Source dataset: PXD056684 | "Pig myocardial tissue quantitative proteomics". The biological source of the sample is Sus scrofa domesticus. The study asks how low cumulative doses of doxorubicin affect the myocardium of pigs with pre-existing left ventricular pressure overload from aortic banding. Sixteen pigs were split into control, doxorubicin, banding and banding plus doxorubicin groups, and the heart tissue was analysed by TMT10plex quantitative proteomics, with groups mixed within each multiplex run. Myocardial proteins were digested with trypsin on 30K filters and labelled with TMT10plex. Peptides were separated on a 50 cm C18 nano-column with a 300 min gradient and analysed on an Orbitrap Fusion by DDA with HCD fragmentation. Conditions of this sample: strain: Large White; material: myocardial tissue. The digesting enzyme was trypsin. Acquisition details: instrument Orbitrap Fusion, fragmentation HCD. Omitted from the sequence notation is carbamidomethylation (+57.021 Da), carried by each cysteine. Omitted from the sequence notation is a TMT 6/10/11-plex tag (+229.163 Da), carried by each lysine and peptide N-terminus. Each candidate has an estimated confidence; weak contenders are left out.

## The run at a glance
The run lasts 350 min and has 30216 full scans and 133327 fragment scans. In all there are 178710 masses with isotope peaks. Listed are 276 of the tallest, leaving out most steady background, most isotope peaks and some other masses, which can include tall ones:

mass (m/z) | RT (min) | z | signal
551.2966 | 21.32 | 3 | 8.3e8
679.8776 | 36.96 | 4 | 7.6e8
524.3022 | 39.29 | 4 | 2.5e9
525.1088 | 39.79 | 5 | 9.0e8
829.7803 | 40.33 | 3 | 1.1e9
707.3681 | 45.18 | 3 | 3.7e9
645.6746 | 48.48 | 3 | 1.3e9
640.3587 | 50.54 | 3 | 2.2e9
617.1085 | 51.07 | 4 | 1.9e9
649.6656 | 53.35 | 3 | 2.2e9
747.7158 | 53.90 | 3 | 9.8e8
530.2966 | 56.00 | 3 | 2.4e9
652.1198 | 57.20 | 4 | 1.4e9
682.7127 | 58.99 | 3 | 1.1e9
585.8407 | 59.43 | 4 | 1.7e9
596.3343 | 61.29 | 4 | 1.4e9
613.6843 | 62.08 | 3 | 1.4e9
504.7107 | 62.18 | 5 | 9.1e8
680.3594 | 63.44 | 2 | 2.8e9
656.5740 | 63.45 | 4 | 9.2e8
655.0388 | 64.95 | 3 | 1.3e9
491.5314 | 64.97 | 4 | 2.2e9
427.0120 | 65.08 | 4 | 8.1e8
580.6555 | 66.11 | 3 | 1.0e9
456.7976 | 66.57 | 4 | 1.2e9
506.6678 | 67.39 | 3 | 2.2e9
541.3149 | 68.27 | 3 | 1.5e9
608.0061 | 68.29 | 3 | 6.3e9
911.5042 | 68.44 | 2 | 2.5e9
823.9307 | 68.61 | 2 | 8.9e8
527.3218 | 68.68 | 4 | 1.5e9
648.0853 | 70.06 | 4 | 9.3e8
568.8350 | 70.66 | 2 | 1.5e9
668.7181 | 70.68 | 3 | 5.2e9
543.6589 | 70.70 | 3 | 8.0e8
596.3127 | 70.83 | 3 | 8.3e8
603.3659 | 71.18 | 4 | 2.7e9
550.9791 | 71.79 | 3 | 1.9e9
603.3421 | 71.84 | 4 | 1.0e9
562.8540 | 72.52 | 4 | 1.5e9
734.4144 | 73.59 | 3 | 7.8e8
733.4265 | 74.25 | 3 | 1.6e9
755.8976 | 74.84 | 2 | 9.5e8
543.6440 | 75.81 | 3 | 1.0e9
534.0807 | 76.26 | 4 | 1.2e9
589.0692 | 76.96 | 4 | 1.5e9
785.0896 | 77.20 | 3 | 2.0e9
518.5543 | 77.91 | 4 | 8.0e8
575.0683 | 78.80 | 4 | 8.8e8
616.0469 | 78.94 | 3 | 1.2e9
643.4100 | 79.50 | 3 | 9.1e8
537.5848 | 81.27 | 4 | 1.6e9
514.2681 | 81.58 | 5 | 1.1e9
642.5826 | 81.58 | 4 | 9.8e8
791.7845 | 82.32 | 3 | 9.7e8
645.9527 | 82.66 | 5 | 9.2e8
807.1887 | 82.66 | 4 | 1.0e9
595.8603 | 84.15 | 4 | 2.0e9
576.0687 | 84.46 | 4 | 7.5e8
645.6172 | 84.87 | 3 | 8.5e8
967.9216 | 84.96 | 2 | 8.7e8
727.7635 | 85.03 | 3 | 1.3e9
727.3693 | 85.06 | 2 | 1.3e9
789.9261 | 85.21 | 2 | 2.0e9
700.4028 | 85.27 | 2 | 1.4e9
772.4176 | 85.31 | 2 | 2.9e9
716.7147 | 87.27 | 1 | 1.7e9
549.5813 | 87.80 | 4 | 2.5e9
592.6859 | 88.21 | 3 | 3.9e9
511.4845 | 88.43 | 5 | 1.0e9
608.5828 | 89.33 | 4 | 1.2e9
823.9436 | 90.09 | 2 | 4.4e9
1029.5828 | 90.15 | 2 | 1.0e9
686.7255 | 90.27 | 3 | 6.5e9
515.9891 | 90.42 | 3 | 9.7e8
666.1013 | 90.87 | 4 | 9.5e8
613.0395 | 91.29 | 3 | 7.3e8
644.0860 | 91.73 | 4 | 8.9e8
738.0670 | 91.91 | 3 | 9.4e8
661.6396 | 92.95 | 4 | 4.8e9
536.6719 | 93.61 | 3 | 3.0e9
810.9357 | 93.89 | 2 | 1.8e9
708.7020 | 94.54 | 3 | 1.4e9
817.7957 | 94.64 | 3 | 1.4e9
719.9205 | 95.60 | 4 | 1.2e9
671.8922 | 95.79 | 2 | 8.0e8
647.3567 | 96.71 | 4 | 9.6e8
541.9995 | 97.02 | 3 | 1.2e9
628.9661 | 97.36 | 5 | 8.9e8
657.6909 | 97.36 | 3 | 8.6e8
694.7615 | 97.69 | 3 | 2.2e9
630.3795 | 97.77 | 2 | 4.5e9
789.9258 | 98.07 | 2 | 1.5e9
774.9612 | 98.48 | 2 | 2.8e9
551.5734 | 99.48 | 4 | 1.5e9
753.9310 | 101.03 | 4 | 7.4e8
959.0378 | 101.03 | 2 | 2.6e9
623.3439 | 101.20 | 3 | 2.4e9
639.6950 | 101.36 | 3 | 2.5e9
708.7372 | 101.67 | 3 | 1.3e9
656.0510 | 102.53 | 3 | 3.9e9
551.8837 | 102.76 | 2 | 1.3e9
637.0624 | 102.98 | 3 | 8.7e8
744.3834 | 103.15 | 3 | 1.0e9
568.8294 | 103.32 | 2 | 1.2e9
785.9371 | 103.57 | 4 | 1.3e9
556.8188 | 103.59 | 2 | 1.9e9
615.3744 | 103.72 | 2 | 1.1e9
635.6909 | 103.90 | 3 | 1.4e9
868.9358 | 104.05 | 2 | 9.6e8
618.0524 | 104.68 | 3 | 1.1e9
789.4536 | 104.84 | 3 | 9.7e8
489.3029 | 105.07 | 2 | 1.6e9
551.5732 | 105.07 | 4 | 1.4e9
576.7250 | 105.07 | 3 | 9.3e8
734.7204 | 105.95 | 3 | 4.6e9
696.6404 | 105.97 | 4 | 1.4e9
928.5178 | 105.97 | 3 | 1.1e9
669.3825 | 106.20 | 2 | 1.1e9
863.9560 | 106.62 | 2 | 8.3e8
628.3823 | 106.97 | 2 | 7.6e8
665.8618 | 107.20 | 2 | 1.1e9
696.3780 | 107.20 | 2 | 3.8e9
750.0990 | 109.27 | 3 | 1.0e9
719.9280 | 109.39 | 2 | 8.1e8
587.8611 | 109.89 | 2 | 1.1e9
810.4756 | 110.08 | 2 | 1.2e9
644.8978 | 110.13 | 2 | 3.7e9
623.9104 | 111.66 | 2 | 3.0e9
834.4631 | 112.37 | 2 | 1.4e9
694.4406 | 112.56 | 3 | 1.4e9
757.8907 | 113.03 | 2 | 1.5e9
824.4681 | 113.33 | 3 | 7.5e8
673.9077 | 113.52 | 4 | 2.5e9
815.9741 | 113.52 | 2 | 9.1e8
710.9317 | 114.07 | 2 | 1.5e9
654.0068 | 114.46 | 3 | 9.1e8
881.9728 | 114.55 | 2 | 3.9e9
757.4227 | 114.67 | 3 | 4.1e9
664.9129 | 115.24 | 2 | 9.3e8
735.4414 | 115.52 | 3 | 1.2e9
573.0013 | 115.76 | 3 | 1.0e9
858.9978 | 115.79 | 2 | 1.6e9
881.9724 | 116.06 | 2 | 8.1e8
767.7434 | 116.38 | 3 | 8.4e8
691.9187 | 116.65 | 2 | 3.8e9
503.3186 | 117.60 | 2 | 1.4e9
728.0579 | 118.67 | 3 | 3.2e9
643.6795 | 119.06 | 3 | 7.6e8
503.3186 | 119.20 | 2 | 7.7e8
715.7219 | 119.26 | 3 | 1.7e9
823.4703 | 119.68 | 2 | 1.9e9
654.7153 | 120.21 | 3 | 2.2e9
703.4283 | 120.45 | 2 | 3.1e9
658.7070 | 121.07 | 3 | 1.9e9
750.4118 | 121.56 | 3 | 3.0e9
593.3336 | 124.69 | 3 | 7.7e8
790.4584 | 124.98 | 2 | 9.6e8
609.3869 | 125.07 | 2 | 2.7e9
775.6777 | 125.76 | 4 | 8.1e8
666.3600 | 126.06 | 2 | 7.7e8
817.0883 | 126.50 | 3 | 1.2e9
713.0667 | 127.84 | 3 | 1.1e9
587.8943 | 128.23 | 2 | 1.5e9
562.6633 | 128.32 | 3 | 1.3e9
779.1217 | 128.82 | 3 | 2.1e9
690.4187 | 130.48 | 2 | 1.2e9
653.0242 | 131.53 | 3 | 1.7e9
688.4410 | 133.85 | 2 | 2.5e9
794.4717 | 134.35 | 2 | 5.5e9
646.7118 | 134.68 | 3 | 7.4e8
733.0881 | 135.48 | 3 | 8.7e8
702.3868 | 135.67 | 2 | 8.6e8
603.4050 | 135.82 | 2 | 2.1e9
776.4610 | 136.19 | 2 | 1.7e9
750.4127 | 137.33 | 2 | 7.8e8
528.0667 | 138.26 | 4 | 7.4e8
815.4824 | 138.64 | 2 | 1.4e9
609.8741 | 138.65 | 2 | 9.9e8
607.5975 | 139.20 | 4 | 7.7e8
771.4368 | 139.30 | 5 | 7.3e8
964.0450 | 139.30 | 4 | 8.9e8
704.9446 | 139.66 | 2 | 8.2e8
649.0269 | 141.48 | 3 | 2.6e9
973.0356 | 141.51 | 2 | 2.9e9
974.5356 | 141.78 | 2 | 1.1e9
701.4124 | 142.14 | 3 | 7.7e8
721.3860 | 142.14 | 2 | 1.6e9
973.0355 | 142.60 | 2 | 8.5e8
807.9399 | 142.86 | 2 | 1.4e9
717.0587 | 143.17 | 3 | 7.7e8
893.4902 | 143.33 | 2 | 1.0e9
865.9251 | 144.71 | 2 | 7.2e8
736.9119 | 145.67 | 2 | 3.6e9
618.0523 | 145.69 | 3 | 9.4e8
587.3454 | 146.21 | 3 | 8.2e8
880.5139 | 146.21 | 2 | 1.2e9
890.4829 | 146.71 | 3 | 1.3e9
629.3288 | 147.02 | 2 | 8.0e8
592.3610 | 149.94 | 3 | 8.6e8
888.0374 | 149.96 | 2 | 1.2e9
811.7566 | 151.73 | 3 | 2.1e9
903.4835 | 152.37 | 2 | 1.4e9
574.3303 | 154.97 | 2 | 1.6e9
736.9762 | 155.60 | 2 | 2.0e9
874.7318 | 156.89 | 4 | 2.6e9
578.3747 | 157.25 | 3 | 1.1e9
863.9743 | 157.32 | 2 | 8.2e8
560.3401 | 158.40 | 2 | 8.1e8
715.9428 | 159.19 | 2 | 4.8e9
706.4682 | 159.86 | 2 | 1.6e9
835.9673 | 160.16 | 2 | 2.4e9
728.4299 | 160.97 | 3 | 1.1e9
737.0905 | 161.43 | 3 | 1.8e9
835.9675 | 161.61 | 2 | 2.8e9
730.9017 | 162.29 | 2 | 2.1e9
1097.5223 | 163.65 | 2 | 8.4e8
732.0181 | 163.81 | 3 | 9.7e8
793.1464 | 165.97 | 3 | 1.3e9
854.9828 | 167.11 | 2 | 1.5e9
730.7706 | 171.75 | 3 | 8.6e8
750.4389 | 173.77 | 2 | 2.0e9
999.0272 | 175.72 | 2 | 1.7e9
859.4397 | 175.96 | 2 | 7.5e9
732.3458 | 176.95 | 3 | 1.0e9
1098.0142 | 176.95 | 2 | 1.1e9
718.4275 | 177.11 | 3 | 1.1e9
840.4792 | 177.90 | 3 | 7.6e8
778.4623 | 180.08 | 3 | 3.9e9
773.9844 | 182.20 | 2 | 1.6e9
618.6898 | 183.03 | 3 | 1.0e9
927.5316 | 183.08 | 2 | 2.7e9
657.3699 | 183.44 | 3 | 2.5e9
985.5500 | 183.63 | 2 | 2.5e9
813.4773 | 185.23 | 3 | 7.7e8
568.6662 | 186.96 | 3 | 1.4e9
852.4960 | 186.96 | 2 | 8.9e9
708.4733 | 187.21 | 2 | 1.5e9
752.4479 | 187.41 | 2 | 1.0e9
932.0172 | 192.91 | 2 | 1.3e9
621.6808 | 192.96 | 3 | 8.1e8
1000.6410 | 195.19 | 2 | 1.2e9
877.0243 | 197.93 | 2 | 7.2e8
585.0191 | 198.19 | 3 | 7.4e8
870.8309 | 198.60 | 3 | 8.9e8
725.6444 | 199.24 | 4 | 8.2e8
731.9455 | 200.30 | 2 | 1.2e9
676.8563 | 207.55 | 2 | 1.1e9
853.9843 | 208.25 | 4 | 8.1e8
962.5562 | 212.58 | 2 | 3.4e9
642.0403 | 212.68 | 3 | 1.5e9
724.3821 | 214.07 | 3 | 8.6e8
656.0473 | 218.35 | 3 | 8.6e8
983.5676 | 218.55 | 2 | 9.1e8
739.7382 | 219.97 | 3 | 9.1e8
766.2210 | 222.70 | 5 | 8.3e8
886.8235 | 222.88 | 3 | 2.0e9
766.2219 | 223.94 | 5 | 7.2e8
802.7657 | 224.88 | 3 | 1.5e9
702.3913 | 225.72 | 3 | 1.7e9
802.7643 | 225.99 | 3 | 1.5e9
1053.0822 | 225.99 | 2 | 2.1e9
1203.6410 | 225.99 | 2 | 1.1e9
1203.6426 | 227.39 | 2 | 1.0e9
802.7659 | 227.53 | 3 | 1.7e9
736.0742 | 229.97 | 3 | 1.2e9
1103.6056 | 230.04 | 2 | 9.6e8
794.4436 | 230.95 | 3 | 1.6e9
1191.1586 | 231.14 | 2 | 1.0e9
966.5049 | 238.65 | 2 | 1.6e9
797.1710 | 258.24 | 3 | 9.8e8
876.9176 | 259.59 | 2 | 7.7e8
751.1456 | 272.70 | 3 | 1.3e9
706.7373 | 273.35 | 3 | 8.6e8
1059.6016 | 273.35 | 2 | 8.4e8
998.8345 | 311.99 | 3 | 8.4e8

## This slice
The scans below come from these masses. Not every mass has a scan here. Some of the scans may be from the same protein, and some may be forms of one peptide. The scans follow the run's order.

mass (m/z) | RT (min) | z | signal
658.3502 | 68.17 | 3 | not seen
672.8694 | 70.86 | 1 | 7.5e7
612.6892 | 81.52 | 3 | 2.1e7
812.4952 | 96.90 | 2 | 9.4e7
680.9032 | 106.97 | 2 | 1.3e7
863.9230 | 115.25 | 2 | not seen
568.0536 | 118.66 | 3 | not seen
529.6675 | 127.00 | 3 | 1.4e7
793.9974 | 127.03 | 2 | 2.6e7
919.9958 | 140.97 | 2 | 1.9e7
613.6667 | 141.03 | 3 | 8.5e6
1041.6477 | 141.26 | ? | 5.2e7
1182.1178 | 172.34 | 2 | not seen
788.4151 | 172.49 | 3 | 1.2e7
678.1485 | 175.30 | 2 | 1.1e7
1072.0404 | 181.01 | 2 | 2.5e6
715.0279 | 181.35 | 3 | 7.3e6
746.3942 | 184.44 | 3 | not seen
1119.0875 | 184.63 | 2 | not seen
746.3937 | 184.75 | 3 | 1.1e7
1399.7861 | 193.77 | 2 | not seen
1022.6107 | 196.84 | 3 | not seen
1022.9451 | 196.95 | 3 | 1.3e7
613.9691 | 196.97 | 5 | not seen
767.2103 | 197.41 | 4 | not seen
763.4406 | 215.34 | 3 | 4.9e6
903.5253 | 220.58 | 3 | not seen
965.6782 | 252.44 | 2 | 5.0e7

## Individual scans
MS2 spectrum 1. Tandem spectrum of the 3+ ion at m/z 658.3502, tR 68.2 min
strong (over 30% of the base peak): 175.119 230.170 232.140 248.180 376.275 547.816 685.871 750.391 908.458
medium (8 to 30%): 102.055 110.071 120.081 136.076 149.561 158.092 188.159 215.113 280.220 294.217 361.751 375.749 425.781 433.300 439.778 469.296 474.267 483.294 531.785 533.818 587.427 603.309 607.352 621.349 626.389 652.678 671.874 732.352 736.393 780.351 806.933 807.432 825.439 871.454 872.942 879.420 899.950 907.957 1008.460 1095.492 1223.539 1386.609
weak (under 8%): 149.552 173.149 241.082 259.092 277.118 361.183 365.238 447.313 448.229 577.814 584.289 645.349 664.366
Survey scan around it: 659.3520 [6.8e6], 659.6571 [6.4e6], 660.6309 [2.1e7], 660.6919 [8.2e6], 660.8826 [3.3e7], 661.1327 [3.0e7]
First choice: KYQSEFEEIEGR (confidence 99%)
From: Dystrophin (DMD, Q5GN48)
Ion assignments: 230.170 = cleaved tag, 232.140 = y2, 750.391 = b8 2+, 685.871 = b7 2+, 547.816 = b5 2+, 175.119 = y1, 621.349 = b6 2+, 879.420 = y7, 120.081 = Imm-F, 474.267 = y4, 439.778 = b3 2+, 158.092 = y1-NH3, 603.309 = y5, 136.076 = Imm-Y, 1095.492 = y9, 102.055 = Imm-E, 215.113 = y2-NH3, 652.678 = precursor-NH3 3+, 294.217 = b1 2+, 375.749 = b2 2+, 732.352 = y6, 871.454 = b10 2+, 807.432 = b9 2+ 13C, 483.294 = b4 2+, 1008.460 = y8, 1386.609 = y11, 587.427 = b1, 806.933 = b9 2+, 361.183 = y3, 259.092 = int EE, 277.118 = int EF, 241.082 = int EE-H2O

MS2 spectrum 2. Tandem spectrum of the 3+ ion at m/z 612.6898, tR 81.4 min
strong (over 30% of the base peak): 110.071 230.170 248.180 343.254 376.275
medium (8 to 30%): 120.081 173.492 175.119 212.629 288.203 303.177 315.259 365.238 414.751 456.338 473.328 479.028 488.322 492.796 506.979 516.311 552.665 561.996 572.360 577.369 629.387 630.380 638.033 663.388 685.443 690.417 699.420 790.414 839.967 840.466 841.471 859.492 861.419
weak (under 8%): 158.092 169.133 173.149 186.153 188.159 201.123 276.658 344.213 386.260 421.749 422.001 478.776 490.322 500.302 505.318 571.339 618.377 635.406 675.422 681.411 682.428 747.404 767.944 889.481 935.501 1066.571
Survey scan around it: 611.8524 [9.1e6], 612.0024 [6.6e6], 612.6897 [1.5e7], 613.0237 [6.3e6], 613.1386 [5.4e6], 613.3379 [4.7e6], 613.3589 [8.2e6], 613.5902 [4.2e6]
First choice: LFQKPANFEQR (confidence 99%)
From: Dystrophin (DMD, Q5GN48)
Ion assignments: 230.170 = cleaved tag, 343.254 = b1, 175.119 = y1, 861.419 = y7, 303.177 = y2, 120.081 = Imm-F, 488.322 = b4 2+, 315.259 = a1, 572.360 = b6 2+, 629.387 = b7 2+, 618.377 = b3, 158.092 = y1-NH3, 747.404 = y10 2+, 490.322 = b2

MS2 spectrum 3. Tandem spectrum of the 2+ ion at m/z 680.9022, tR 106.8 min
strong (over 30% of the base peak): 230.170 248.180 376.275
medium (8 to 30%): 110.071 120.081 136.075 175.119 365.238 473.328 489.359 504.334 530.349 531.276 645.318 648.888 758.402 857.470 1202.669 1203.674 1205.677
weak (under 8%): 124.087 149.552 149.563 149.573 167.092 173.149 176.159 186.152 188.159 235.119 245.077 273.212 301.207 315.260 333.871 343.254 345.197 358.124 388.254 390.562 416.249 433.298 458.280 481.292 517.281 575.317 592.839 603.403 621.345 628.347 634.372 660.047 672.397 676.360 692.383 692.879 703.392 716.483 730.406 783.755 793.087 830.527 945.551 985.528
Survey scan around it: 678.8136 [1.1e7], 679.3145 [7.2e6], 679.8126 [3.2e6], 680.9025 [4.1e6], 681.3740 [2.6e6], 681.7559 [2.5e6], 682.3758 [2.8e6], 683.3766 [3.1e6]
First choice: WDNLVQK (confidence 99%)
From: Dystrophin (DMD, Q5GN48)
Ion assignments: 230.170 = cleaved tag, 376.275 = y1, 531.276 = b2, 504.334 = y2, 758.402 = b4, 857.470 = b5, 645.318 = b3, 945.551 = y6, 603.403 = y3, 830.527 = y5, 730.406 = a4, 416.249 = b1, 985.528 = b6, 716.483 = y4, 388.254 = a1

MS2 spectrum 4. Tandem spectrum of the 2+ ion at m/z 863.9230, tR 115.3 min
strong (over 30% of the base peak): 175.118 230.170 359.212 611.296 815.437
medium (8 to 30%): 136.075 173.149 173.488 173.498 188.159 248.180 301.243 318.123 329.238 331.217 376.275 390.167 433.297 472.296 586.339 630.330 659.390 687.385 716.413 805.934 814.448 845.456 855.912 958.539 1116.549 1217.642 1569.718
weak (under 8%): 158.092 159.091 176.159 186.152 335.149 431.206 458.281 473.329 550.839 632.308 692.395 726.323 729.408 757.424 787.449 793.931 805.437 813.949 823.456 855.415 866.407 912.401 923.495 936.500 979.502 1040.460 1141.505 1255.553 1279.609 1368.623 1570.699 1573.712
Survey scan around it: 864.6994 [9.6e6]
First choice: ELNTQWDYICR (confidence 99%)
From: Dystrophin (DMD, Q5GN48)
Ion assignments: 230.170 = cleaved tag, 611.296 = y4, 815.437 = b5, 175.118 = y1, 359.212 = b1, 1116.549 = b7, 331.217 = a1, 586.339 = b3, 136.075 = Imm-Y, 318.123 = y2-NH3, 855.912 = precursor-NH3 2+ 13C, 472.296 = b2, 687.385 = b4, 1279.609 = b8, 158.092 = y1-NH3, 787.449 = a5, 1255.553 = y9, 726.323 = y5, 1368.623 = y10, 855.415 = precursor-NH3 2+, 431.206 = y3-NH3, 912.401 = y6, 1141.505 = y8, 159.091 = Imm-W, 1040.460 = y7, 335.149 = y2
Likely co-fragmented peptide: VEGDLKGPEMDIEGPEGK (3+, m/z 863.13): 376.275 = y1, 433.297 = y2, 458.281 = b2, 630.330 = b4, 659.390 = y4, 716.413 = y5, 845.456 = y6, 958.539 = y7

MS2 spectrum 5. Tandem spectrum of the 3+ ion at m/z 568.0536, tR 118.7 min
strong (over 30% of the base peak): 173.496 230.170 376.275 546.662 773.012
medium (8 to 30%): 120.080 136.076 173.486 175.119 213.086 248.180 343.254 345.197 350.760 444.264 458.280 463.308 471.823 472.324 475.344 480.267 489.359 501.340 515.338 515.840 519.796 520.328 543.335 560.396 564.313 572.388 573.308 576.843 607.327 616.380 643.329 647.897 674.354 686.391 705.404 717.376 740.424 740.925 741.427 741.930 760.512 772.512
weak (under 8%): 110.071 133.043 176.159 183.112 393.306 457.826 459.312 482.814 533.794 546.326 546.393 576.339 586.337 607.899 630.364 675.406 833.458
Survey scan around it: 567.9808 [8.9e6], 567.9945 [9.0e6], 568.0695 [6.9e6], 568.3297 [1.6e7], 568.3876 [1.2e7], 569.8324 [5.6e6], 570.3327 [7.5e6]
First choice: LKIESIALK (confidence 99%)
From: Dystrophin (DMD, Q5GN48)
Ion assignments: 230.170 = cleaved tag, 376.275 = y1, 489.359 = y2, 560.396 = y3, 515.840 = b5 2+ 13C, 515.338 = b5 2+, 343.254 = b1, 471.823 = b4 2+, 350.760 = b2 2+, 760.512 = y5, 463.308 = b4-NH3 2+
Likely co-fragmented peptide: IDDIFER (2+, m/z 568.81): 175.119 = y1, 458.280 = b2, 564.313 = y4, 573.308 = b3, 686.391 = b4, 833.458 = b5

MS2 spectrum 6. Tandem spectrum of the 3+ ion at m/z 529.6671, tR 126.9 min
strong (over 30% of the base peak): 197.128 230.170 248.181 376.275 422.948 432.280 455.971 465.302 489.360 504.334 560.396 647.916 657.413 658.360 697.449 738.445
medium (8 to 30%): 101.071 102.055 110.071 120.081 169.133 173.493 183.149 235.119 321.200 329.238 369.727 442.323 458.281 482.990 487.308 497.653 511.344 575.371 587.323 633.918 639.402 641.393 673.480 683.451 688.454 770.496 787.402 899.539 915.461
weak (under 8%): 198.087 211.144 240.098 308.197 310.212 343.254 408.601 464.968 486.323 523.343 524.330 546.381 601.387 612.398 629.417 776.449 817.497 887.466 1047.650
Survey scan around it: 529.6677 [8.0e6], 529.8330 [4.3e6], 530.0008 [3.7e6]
First choice: VLSQIELAQK (confidence 99%)
From: Dystrophin (DMD, Q5GN48)
Ion assignments: 376.275 = y1, 504.334 = y2, 657.413 = b4, 230.170 = cleaved tag, 575.371 = y3, 899.539 = b6, 487.308 = y2-NH3, 770.496 = b5, 442.323 = b2, 329.238 = b1, 688.454 = y4, 101.071 = Imm-Q, 639.402 = b4-H2O, 511.344 = b3-H2O, 102.055 = Imm-E, 629.417 = a4, 486.323 = y2-H2O, 817.497 = y5

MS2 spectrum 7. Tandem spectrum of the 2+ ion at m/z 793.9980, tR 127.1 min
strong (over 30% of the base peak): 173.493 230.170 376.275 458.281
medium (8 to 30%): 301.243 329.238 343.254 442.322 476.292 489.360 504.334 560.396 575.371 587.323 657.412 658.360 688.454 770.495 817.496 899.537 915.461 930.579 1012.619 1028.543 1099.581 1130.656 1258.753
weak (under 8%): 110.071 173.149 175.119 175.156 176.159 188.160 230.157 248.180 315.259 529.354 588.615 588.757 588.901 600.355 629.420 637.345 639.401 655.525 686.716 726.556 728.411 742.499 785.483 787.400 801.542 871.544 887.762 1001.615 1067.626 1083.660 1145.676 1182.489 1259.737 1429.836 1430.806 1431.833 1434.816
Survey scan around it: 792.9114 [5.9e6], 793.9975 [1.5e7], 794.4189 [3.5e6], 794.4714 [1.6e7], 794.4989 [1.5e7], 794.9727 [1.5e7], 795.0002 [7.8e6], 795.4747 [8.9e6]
The same neutral mass as scan 6, at another charge and at about the same time. Shared peaks include scan 6's b4, b5, b6, y1, y2, y3, y4 and y5.
First choice: VLSQIELAQK (confidence 99%)
From: Dystrophin (DMD, Q5GN48)
Ion assignments: 230.170 = cleaved tag, 376.275 = y1, 329.238 = b1, 442.322 = b2, 301.243 = a1, 899.537 = b6, 504.334 = y2, 575.371 = y3, 657.412 = b4, 688.454 = y4, 930.579 = y6, 817.496 = y5, 1258.753 = y9, 1012.619 = b7, 770.495 = b5, 529.354 = b3, 1083.660 = b8, 785.483 = precursor-NH3 2+, 1145.676 = y8, 639.401 = b4-H2O, 742.499 = a5, 871.544 = a6, 629.420 = a4

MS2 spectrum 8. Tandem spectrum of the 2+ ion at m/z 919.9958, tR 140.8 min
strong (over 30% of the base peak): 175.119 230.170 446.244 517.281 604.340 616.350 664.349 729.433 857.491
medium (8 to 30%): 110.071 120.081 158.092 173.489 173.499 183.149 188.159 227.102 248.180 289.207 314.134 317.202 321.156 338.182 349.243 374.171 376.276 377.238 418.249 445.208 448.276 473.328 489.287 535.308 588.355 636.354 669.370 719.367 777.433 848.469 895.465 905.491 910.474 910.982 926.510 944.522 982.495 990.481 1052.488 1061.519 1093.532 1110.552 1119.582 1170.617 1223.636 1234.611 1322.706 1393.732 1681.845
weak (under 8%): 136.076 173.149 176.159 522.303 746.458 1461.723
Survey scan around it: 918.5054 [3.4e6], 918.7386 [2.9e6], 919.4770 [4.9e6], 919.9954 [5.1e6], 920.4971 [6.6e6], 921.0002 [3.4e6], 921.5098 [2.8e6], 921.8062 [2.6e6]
First choice: SEAVLQSPEFAIYR (confidence 99%)
From: Dystrophin (DMD, Q5GN48)
Ion assignments: 230.170 = cleaved tag, 616.350 = b4, 517.281 = b3, 446.244 = b2, 175.119 = y1, 729.433 = b5, 857.491 = b6, 944.522 = b7, 1223.636 = y10, 982.495 = y8, 895.465 = y7, 1110.552 = y9, 669.370 = y5, 317.202 = b1, 910.982 = precursor-H2O 2+, 321.156 = y2-NH3, 418.249 = a2, 489.287 = a3, 588.355 = a4, 227.102 = int PE, 289.207 = a1, 158.092 = y1-NH3, 120.081 = Imm-F, 374.171 = int PEF, 445.208 = int PEFA, 314.134 = int SPE, 1393.732 = y12, 1322.706 = y11, 1170.617 = b9, 1093.532 = y9-NH3, 926.510 = b7-H2O, 338.182 = y2, 136.076 = Imm-Y, 522.303 = y4
Likely co-fragmented peptide: FASEIAGVDDLGTTGR (2+, m/z 919.48): 448.276 = b2, 535.308 = b3, 604.340 = y6, 664.349 = b4, 719.367 = y7, 777.433 = b5, 848.469 = b6, 905.491 = b7, 990.481 = y10, 1061.519 = y11, 1119.582 = b9, 1234.611 = b10, 1461.723 = y15

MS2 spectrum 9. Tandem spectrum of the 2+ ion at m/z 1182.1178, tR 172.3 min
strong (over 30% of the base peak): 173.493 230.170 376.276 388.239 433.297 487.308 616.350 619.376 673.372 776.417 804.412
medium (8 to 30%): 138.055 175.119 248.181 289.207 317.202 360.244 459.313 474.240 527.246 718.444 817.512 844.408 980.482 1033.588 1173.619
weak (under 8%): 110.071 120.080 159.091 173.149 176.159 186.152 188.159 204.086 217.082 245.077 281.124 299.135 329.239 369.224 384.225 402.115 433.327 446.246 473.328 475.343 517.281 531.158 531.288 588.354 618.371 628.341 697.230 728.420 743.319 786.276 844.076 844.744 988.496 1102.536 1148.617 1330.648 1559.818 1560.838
First choice: SAVEGMPSNLDSEVVWGK (confidence 99%)
From: Dystrophin (DMD, Q5GN48)
Ion assignments: 230.170 = cleaved tag, 804.412 = b6, 619.376 = y3, 673.372 = b5, 388.239 = b2, 433.297 = y2, 487.308 = b3, 776.417 = a6, 376.276 = y1, 616.350 = b4, 718.444 = y4, 317.202 = b1, 360.244 = a2, 1033.588 = y7, 459.313 = a3, 527.246 = int PSNLD, 817.512 = y5, 289.207 = a1, 588.354 = a4, 159.091 = Imm-W, 1148.617 = y8, 299.135 = int PSN, 1330.648 = b11, 1102.536 = b9, 281.124 = int PSN-H2O, 988.496 = b8, 217.082 = int SE, 1559.818 = y12

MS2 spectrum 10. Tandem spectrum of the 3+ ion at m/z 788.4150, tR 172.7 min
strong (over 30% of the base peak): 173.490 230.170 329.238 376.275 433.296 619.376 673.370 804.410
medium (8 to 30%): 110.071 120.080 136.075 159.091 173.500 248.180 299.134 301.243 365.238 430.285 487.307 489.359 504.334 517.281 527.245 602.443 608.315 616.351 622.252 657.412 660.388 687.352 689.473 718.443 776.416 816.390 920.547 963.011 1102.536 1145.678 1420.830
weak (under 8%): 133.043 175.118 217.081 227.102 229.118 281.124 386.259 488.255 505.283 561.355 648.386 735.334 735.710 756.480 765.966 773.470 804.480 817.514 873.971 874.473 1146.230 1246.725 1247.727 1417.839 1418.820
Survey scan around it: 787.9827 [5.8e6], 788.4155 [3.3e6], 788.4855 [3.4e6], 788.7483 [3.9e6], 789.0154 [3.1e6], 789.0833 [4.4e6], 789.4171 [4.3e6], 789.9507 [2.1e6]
The same neutral mass as scan 9, in a different charge state and at about the same time. Shared peaks include scan 9's b5, b6, b9, y1, y2, y3, y4 and y5.
First choice: SAVEGMPSNLDSEVVWGK (confidence 99%)
From: Dystrophin (DMD, Q5GN48)
Ion assignments: 804.410 = b6, 230.170 = cleaved tag, 433.296 = y2, 376.275 = y1, 619.376 = y3, 673.370 = b5, 718.443 = y4, 776.416 = a6, 527.245 = int PSNLD, 487.307 = b3, 159.091 = Imm-W, 616.351 = b4, 299.134 = int PSN, 1102.536 = b9, 281.124 = int PSN-H2O, 817.514 = y5
Likely co-fragmented peptide: VTPEMVSLLK (2+, m/z 787.98): 430.285 = b2, 489.359 = y2, 602.443 = y3, 689.473 = y4, 1145.678 = y8, 1246.725 = y9

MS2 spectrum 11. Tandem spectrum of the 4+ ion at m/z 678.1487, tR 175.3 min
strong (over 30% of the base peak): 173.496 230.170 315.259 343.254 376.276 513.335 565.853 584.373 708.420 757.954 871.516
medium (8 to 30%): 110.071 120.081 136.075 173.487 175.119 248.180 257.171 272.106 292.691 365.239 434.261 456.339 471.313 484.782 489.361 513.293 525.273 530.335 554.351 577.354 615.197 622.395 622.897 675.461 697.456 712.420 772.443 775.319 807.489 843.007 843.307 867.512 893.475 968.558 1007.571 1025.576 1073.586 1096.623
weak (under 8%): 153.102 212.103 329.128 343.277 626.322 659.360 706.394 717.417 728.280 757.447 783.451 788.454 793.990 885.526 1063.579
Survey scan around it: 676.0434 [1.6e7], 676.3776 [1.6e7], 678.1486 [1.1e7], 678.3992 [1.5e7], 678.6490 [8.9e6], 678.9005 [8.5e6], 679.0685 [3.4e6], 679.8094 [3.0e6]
First choice: LLTESVNSVIAQAPPAAQEALK as its M+1 isotope (confidence 35%)
From: Dystrophin (DMD, Q5GN48), if the peptide is right
Ion assignments: 376.276 = y1, 230.170 = cleaved tag, 343.254 = b1, 315.259 = a1, 871.516 = y6-NH3, 456.339 = b2, 489.361 = y2, 968.558 = y17 2+

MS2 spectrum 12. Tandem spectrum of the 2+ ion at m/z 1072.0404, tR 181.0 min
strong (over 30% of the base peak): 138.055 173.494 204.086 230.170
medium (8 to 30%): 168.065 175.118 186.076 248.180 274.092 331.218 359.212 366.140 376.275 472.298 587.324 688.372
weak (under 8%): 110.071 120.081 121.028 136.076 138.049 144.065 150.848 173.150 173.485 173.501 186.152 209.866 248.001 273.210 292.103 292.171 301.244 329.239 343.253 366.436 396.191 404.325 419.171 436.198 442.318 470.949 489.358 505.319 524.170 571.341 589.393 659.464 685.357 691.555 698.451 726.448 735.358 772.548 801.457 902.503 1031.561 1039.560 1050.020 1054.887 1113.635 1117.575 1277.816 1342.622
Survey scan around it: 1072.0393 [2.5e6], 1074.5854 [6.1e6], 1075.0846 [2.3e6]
First choice: ELDTLTTNYQWLCTR (confidence 99%)
From: Dystrophin (DMD, Q5GN48)
Ion assignments: 230.170 = cleaved tag, 587.324 = b3, 359.212 = b1, 688.372 = b4, 331.218 = a1, 175.118 = y1, 472.298 = b2, 902.503 = b6, 1342.622 = y10, 419.171 = y3-NH3, 735.358 = y5, 801.457 = b5, 136.076 = Imm-Y, 436.198 = y3

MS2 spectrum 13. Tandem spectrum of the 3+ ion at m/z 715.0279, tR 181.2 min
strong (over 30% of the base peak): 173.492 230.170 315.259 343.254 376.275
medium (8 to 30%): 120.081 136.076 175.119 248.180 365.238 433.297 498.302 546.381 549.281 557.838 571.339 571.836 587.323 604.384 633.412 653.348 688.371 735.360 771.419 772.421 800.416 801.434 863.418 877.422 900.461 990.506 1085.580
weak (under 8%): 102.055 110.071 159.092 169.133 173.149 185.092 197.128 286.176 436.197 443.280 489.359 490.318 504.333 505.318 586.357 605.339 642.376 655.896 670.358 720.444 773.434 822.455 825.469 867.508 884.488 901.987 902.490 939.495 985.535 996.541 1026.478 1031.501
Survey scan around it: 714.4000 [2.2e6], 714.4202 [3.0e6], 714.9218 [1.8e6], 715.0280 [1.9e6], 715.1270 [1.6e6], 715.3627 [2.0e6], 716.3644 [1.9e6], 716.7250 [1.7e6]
Same neutral mass as scan 12, at another charge and at about the same time. The peaks in common include scan 12's b3, b4, y1, y3 and y5.
First choice: ELDTLTTNYQWLCTR (confidence 98%)
From: Dystrophin (DMD, Q5GN48)
Ion assignments: 230.170 = cleaved tag, 136.076 = Imm-Y, 688.371 = b4, 587.323 = b3, 735.360 = y5, 175.119 = y1, 549.281 = y4, 863.418 = y6, 436.197 = y3, 159.092 = Imm-W, 102.055 = Imm-E, 884.488 = b6-H2O, 670.358 = b4-H2O, 985.535 = b7-H2O, 1026.478 = y7

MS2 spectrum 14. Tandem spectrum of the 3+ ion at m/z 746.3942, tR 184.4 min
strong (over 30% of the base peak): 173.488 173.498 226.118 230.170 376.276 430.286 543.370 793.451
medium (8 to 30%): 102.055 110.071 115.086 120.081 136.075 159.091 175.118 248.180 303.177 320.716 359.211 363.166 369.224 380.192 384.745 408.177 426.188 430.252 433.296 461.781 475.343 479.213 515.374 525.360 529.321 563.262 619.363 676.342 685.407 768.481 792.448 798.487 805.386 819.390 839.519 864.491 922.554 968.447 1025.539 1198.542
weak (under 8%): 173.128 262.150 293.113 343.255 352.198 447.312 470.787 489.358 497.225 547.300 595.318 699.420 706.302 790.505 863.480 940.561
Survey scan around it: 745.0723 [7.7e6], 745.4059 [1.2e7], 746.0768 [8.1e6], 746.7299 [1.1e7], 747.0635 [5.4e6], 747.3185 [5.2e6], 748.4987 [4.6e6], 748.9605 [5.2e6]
First choice: LSIPQATVTEYEIMEQR (confidence 99%)
From: Dystrophin (DMD, Q5GN48)
Ion assignments: 543.370 = b3, 230.170 = cleaved tag, 430.286 = b2, 968.447 = y7, 136.075 = Imm-Y, 303.177 = y2, 175.118 = y1, 768.481 = b5, 676.342 = y5, 1198.542 = y9, 805.386 = y6, 515.374 = a3, 922.554 = b7-H2O, 525.360 = b3-H2O, 563.262 = y4, 102.055 = Imm-E, 839.519 = b6, 343.255 = b1, 940.561 = b7

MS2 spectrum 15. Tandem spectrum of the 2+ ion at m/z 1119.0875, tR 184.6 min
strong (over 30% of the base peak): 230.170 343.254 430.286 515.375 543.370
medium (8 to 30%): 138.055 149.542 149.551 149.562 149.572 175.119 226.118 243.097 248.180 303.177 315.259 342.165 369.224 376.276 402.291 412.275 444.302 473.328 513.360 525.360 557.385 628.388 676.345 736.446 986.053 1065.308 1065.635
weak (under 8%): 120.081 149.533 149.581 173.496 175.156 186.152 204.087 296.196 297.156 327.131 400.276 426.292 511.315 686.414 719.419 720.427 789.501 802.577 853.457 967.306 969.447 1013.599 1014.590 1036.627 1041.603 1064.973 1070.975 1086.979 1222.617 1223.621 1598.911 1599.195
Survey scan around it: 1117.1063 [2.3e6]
Same neutral mass as scan 14, at another charge and at about the same time. Shared peaks include that scan's b1, b2, b3, y1, y2 and y5.
First choice: LSIPQATVTEYEIMEQR (confidence 90%)
From: Dystrophin (DMD, Q5GN48)
Ion assignments: 230.170 = cleaved tag, 430.286 = b2, 543.370 = b3, 343.254 = b1, 515.375 = a3, 315.259 = a1, 175.119 = y1, 412.275 = b2-H2O, 402.291 = a2, 525.360 = b3-H2O, 303.177 = y2, 676.345 = y5, 297.156 = int PQA

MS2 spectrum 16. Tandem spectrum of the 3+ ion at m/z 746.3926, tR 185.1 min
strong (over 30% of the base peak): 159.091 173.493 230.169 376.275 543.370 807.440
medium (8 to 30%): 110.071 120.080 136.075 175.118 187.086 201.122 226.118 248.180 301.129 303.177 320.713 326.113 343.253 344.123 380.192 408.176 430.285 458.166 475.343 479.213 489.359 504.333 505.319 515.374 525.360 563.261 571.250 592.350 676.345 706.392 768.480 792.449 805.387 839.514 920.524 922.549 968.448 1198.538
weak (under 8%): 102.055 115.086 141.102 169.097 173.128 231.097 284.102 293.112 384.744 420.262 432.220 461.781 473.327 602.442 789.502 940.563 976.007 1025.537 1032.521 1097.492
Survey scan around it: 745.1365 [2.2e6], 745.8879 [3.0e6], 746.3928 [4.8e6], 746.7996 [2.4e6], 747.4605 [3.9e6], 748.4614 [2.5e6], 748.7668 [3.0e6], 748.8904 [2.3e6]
Same neutral mass as scan 15, in a different charge state. Recurring here: that scan's b1, b2, b3, y1, y2 and y5.
First choice: LSIPQATVTEYEIMEQR (confidence 99%)
From: Dystrophin (DMD, Q5GN48)
Ion assignments: 543.370 = b3, 230.169 = cleaved tag, 430.285 = b2, 768.480 = b5, 1198.538 = y9, 175.118 = y1, 968.448 = y7, 303.177 = y2, 136.075 = Imm-Y, 676.345 = y5, 525.360 = b3-H2O, 922.549 = b7-H2O, 343.253 = b1, 563.261 = y4, 805.387 = y6, 515.374 = a3, 839.514 = b6, 1097.492 = y8, 102.055 = Imm-E, 432.220 = y3, 940.563 = b7

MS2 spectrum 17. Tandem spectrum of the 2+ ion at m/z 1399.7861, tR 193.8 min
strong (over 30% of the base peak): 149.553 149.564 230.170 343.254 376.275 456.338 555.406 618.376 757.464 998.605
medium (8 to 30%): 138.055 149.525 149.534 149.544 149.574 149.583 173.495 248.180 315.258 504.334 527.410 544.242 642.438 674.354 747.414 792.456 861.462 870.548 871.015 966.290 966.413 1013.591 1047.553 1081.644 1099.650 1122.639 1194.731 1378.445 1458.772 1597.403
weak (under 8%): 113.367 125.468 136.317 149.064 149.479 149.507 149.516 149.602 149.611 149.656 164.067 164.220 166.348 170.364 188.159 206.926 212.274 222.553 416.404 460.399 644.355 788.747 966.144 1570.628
First choice: LLVSDIQTIQPSLNSVNEGGQK (confidence 99%)
From: Dystrophin (DMD, Q5GN48)
Ion assignments: 757.464 = b5, 230.170 = cleaved tag, 555.406 = b3, 456.338 = b2, 343.254 = b1, 998.605 = b7, 618.376 = y4, 376.275 = y1, 861.462 = y6, 870.548 = b6, 1099.650 = b8, 642.438 = b4, 315.258 = a1, 1458.772 = y12, 1047.553 = y8, 747.414 = y5, 1194.731 = b9-H2O, 527.410 = a3, 1081.644 = b8-H2O, 504.334 = y2

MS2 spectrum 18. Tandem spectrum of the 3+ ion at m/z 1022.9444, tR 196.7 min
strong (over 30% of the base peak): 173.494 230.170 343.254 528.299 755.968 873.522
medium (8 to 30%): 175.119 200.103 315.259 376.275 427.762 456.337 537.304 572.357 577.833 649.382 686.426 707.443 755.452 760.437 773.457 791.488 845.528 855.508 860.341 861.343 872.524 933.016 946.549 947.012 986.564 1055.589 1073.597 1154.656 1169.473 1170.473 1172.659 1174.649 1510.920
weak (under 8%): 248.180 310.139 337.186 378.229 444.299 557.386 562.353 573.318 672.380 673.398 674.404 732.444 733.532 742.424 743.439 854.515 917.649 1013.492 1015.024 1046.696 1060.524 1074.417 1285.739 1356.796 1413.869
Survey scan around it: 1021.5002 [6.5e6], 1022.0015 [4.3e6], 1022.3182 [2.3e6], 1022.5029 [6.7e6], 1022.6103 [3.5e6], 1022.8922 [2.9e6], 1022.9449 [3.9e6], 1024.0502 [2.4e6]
First choice: LLTESVNSVIAQAPPAAQEALKK as its M+1 isotope (confidence 99%)
From: Dystrophin (DMD, Q5GN48)
Ion assignments: 230.170 = cleaved tag, 755.968 = y10 2+, 343.254 = b1, 873.522 = b6 13C, 376.275 = y1, 315.259 = a1, 773.457 = b5, 872.524 = b6, 1073.597 = b8, 707.443 = y9 2+, 686.426 = b4, 1172.659 = b9, 855.508 = y12 2+, 1055.589 = b8-H2O, 755.452 = b5-H2O, 1510.920 = y10, 456.337 = b2, 791.488 = y11 2+, 986.564 = b7, 1154.656 = b9-H2O, 200.103 = int AQ, 1285.739 = b10, 733.532 = y2, 917.649 = y4, 557.386 = b3, 1356.796 = b11, 1046.696 = y5, 1413.869 = y9, 337.186 = int APPA, 854.515 = b6-H2O

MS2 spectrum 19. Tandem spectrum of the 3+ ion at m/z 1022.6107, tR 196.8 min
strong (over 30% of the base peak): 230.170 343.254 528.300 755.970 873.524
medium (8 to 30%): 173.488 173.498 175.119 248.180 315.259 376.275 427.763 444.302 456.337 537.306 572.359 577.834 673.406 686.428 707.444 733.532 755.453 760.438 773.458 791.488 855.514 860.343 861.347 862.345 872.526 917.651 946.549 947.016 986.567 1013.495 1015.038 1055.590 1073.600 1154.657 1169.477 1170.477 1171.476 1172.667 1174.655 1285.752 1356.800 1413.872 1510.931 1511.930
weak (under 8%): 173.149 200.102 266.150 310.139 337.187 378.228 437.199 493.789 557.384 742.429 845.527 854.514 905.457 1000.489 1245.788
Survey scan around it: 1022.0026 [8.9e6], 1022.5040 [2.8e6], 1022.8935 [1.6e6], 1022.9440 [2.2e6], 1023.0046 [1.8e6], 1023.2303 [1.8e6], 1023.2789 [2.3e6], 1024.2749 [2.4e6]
First choice: LLTESVNSVIAQAPPAAQEALKK (confidence 99%)
From: Dystrophin (DMD, Q5GN48)
Ion assignments: 755.970 = y10 2+, 230.170 = cleaved tag, 343.254 = b1, 872.526 = b6, 1073.600 = b8, 376.275 = y1, 773.458 = b5, 315.259 = a1, 1055.590 = b8-H2O, 707.444 = y9 2+, 686.428 = b4, 755.453 = b5-H2O, 1172.667 = b9, 986.567 = b7, 1511.930 = y10 13C, 1154.657 = b9-H2O, 1510.931 = y10, 855.514 = y12 2+, 1285.752 = b10, 917.651 = y4, 456.337 = b2, 733.532 = y2, 791.488 = y11 2+, 1413.872 = y9, 1356.800 = b11, 200.102 = int AQ, 854.514 = b6-H2O, 266.150 = int APP, 557.384 = b3, 337.187 = int APPA, 1245.788 = y7

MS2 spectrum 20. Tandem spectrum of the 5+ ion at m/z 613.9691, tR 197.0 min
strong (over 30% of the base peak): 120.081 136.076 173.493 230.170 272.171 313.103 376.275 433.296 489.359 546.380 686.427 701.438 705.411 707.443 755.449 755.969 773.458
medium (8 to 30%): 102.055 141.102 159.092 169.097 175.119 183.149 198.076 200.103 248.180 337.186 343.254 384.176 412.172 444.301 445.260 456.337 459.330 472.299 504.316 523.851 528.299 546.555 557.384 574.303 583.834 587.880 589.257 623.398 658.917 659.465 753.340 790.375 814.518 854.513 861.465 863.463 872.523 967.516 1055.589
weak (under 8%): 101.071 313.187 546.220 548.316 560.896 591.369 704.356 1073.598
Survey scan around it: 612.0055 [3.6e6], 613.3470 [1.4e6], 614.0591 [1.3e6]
The same neutral mass as scan 19, in a different charge state and at about the same time. The peaks in common include scan 19's b3, b4, b5, b6, b8, y1, y9 2+ and y10 2+.
First choice: LLTESVNSVIAQAPPAAQEALKK (confidence 98%)
From: Dystrophin (DMD, Q5GN48)
Ion assignments: 376.275 = y1, 230.170 = cleaved tag, 707.443 = y9 2+, 755.969 = y10 2+, 773.458 = b5, 686.427 = b4, 755.449 = b5-H2O, 504.316 = y10 3+, 623.398 = y7 2+, 459.330 = y4 2+, 523.851 = y5 2+, 456.337 = b2, 872.523 = b6, 658.917 = y8 2+, 587.880 = y6 2+, 343.254 = b1, 1055.589 = b8-H2O, 557.384 = b3, 337.186 = int APPA, 854.513 = b6-H2O, 102.055 = Imm-E, 101.071 = Imm-Q, 1073.598 = b8, 313.187 = int IAQ

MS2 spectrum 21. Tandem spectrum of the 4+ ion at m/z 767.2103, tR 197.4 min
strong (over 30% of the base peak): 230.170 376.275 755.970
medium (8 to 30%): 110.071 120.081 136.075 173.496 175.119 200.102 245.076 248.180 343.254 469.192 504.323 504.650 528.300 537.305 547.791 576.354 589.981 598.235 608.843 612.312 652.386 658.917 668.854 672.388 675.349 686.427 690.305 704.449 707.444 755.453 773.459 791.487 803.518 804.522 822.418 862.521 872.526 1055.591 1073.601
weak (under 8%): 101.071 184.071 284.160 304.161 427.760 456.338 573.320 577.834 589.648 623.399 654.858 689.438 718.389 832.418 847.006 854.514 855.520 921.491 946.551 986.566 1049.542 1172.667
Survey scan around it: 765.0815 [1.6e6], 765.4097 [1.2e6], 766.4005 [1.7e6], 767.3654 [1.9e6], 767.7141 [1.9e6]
The same neutral mass as scan 19, in a different charge state. Recurring here: that scan's b7, b8, b9, y1, y9 2+, y10 2+, y11 2+ and y12 2+.
First choice: LLTESVNSVIAQAPPAAQEALKK (confidence 99%)
From: Dystrophin (DMD, Q5GN48)
Ion assignments: 755.970 = y10 2+, 376.275 = y1, 230.170 = cleaved tag, 707.444 = y9 2+, 773.459 = b5, 1055.591 = b8-H2O, 872.526 = b6, 755.453 = b5-H2O, 1073.601 = b8, 686.427 = b4, 791.487 = y11 2+, 343.254 = b1, 200.102 = int AQ, 658.917 = y8 2+, 623.399 = y7 2+, 986.566 = b7, 101.071 = Imm-Q, 847.006 = y12-NH3 2+, 854.514 = b6-H2O, 855.520 = y12 2+, 1172.667 = b9, 456.338 = b2

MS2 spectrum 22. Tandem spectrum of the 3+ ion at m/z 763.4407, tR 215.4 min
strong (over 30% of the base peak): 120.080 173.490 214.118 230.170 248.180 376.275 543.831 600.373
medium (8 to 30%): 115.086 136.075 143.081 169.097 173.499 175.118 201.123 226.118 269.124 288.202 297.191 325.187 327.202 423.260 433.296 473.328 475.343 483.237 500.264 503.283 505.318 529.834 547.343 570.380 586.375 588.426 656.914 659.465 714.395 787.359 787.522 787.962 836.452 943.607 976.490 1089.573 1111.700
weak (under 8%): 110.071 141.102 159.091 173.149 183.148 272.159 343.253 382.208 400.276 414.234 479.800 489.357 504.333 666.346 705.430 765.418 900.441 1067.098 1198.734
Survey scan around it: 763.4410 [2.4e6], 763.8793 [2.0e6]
First choice: EKELQIIFDTLPPMR (confidence 99%)
From: Dystrophin (DMD, Q5GN48)
Ion assignments: 230.170 = cleaved tag, 543.831 = b5 2+, 120.080 = Imm-F, 600.373 = b6 2+, 175.118 = y1, 500.264 = y4, 714.395 = y6, 976.490 = y8, 483.237 = y4-NH3, 423.260 = b3 2+, 787.962 = b9 2+, 656.914 = b7 2+, 1089.573 = y9, 479.800 = b4 2+

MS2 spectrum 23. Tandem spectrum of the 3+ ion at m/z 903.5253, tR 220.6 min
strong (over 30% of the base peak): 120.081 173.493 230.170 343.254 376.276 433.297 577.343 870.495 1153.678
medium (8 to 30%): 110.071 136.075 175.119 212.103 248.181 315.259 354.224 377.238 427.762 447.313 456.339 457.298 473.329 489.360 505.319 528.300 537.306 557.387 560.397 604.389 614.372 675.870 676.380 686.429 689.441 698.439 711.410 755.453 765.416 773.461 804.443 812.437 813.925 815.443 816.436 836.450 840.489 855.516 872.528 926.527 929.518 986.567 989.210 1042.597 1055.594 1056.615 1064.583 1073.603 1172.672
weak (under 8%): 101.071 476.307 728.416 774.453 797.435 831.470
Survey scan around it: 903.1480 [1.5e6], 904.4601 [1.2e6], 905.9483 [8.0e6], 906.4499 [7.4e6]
Compared with scan 20, the neutral mass is about 357.26 Da lighter. Recurring here: scan 20's b1, b2, b3, b4, b5, b6, b8 and y1. Moved by the same mass, divided by the ion's charge: that scan's y10 2+ to 577.343 (y9 2+ here).
First choice: LLTESVNSVIAQAPPAAQEALK (confidence 99%)
From: Dystrophin (DMD, Q5GN48)
Ion assignments: 230.170 = cleaved tag, 376.276 = y1, 577.343 = y9 2+, 1153.678 = y9, 343.254 = b1, 1055.594 = b8-H2O, 773.461 = b5, 489.360 = y2, 872.528 = b6, 315.259 = a1, 1073.603 = b8, 456.339 = b2, 1172.672 = b9, 686.429 = b4, 755.453 = b5-H2O, 557.387 = b3, 560.397 = y3, 986.567 = b7, 689.441 = y4, 101.071 = Imm-Q

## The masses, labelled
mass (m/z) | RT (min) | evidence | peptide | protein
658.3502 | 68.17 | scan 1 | KYQSEFEEIEGR | DMD
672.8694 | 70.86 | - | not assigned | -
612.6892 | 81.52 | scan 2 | LFQKPANFEQR | DMD
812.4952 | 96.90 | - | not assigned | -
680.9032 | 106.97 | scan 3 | WDNLVQK | DMD
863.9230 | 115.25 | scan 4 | ELNTQWDYICR | DMD
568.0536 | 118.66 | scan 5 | LKIESIALK | DMD
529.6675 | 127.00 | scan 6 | VLSQIELAQK | DMD
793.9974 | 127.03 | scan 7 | VLSQIELAQK | DMD
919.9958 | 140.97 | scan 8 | SEAVLQSPEFAIYR | DMD
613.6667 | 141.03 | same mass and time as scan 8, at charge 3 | SEAVLQSPEFAIYR | DMD
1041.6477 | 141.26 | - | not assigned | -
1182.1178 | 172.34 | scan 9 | SAVEGMPSNLDSEVVWGK | DMD
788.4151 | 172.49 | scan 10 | SAVEGMPSNLDSEVVWGK | DMD
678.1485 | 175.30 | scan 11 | LLTESVNSVIAQAPPAAQEALK as its M+1 isotope (only a guess) | DMD, if the peptide is right
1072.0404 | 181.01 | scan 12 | ELDTLTTNYQWLCTR | DMD
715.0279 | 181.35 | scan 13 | ELDTLTTNYQWLCTR | DMD
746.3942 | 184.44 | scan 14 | LSIPQATVTEYEIMEQR | DMD
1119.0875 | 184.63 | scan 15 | LSIPQATVTEYEIMEQR | DMD
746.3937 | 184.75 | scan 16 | LSIPQATVTEYEIMEQR | DMD
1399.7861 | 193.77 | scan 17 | LLVSDIQTIQPSLNSVNEGGQK | DMD
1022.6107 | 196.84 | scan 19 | LLTESVNSVIAQAPPAAQEALKK | DMD
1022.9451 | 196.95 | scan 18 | LLTESVNSVIAQAPPAAQEALKK as its M+1 isotope | DMD
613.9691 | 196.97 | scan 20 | LLTESVNSVIAQAPPAAQEALKK | DMD
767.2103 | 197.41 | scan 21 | LLTESVNSVIAQAPPAAQEALKK | DMD
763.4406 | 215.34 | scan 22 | EKELQIIFDTLPPMR | DMD
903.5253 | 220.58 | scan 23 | LLTESVNSVIAQAPPAAQEALK | DMD
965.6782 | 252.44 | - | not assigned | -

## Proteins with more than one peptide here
- Scans 1, 2, 3, 4, 5, 6, 7, 8, 9, 10, 12, 13, 14, 15, 16, 17, 18, 19, 20, 21, 22 and 23: 14 peptides of Dystrophin (DMD, Q5GN48). These scans cover residues 647-653, 734-747, 886-894, 925-939, 958-974, 1013-1024, 1089-1110, 1129-1139, 1212-1249, 1436-1445, 1456-1466 and 1594-1611 of its 3674 residues. Scan 11 may belong here too.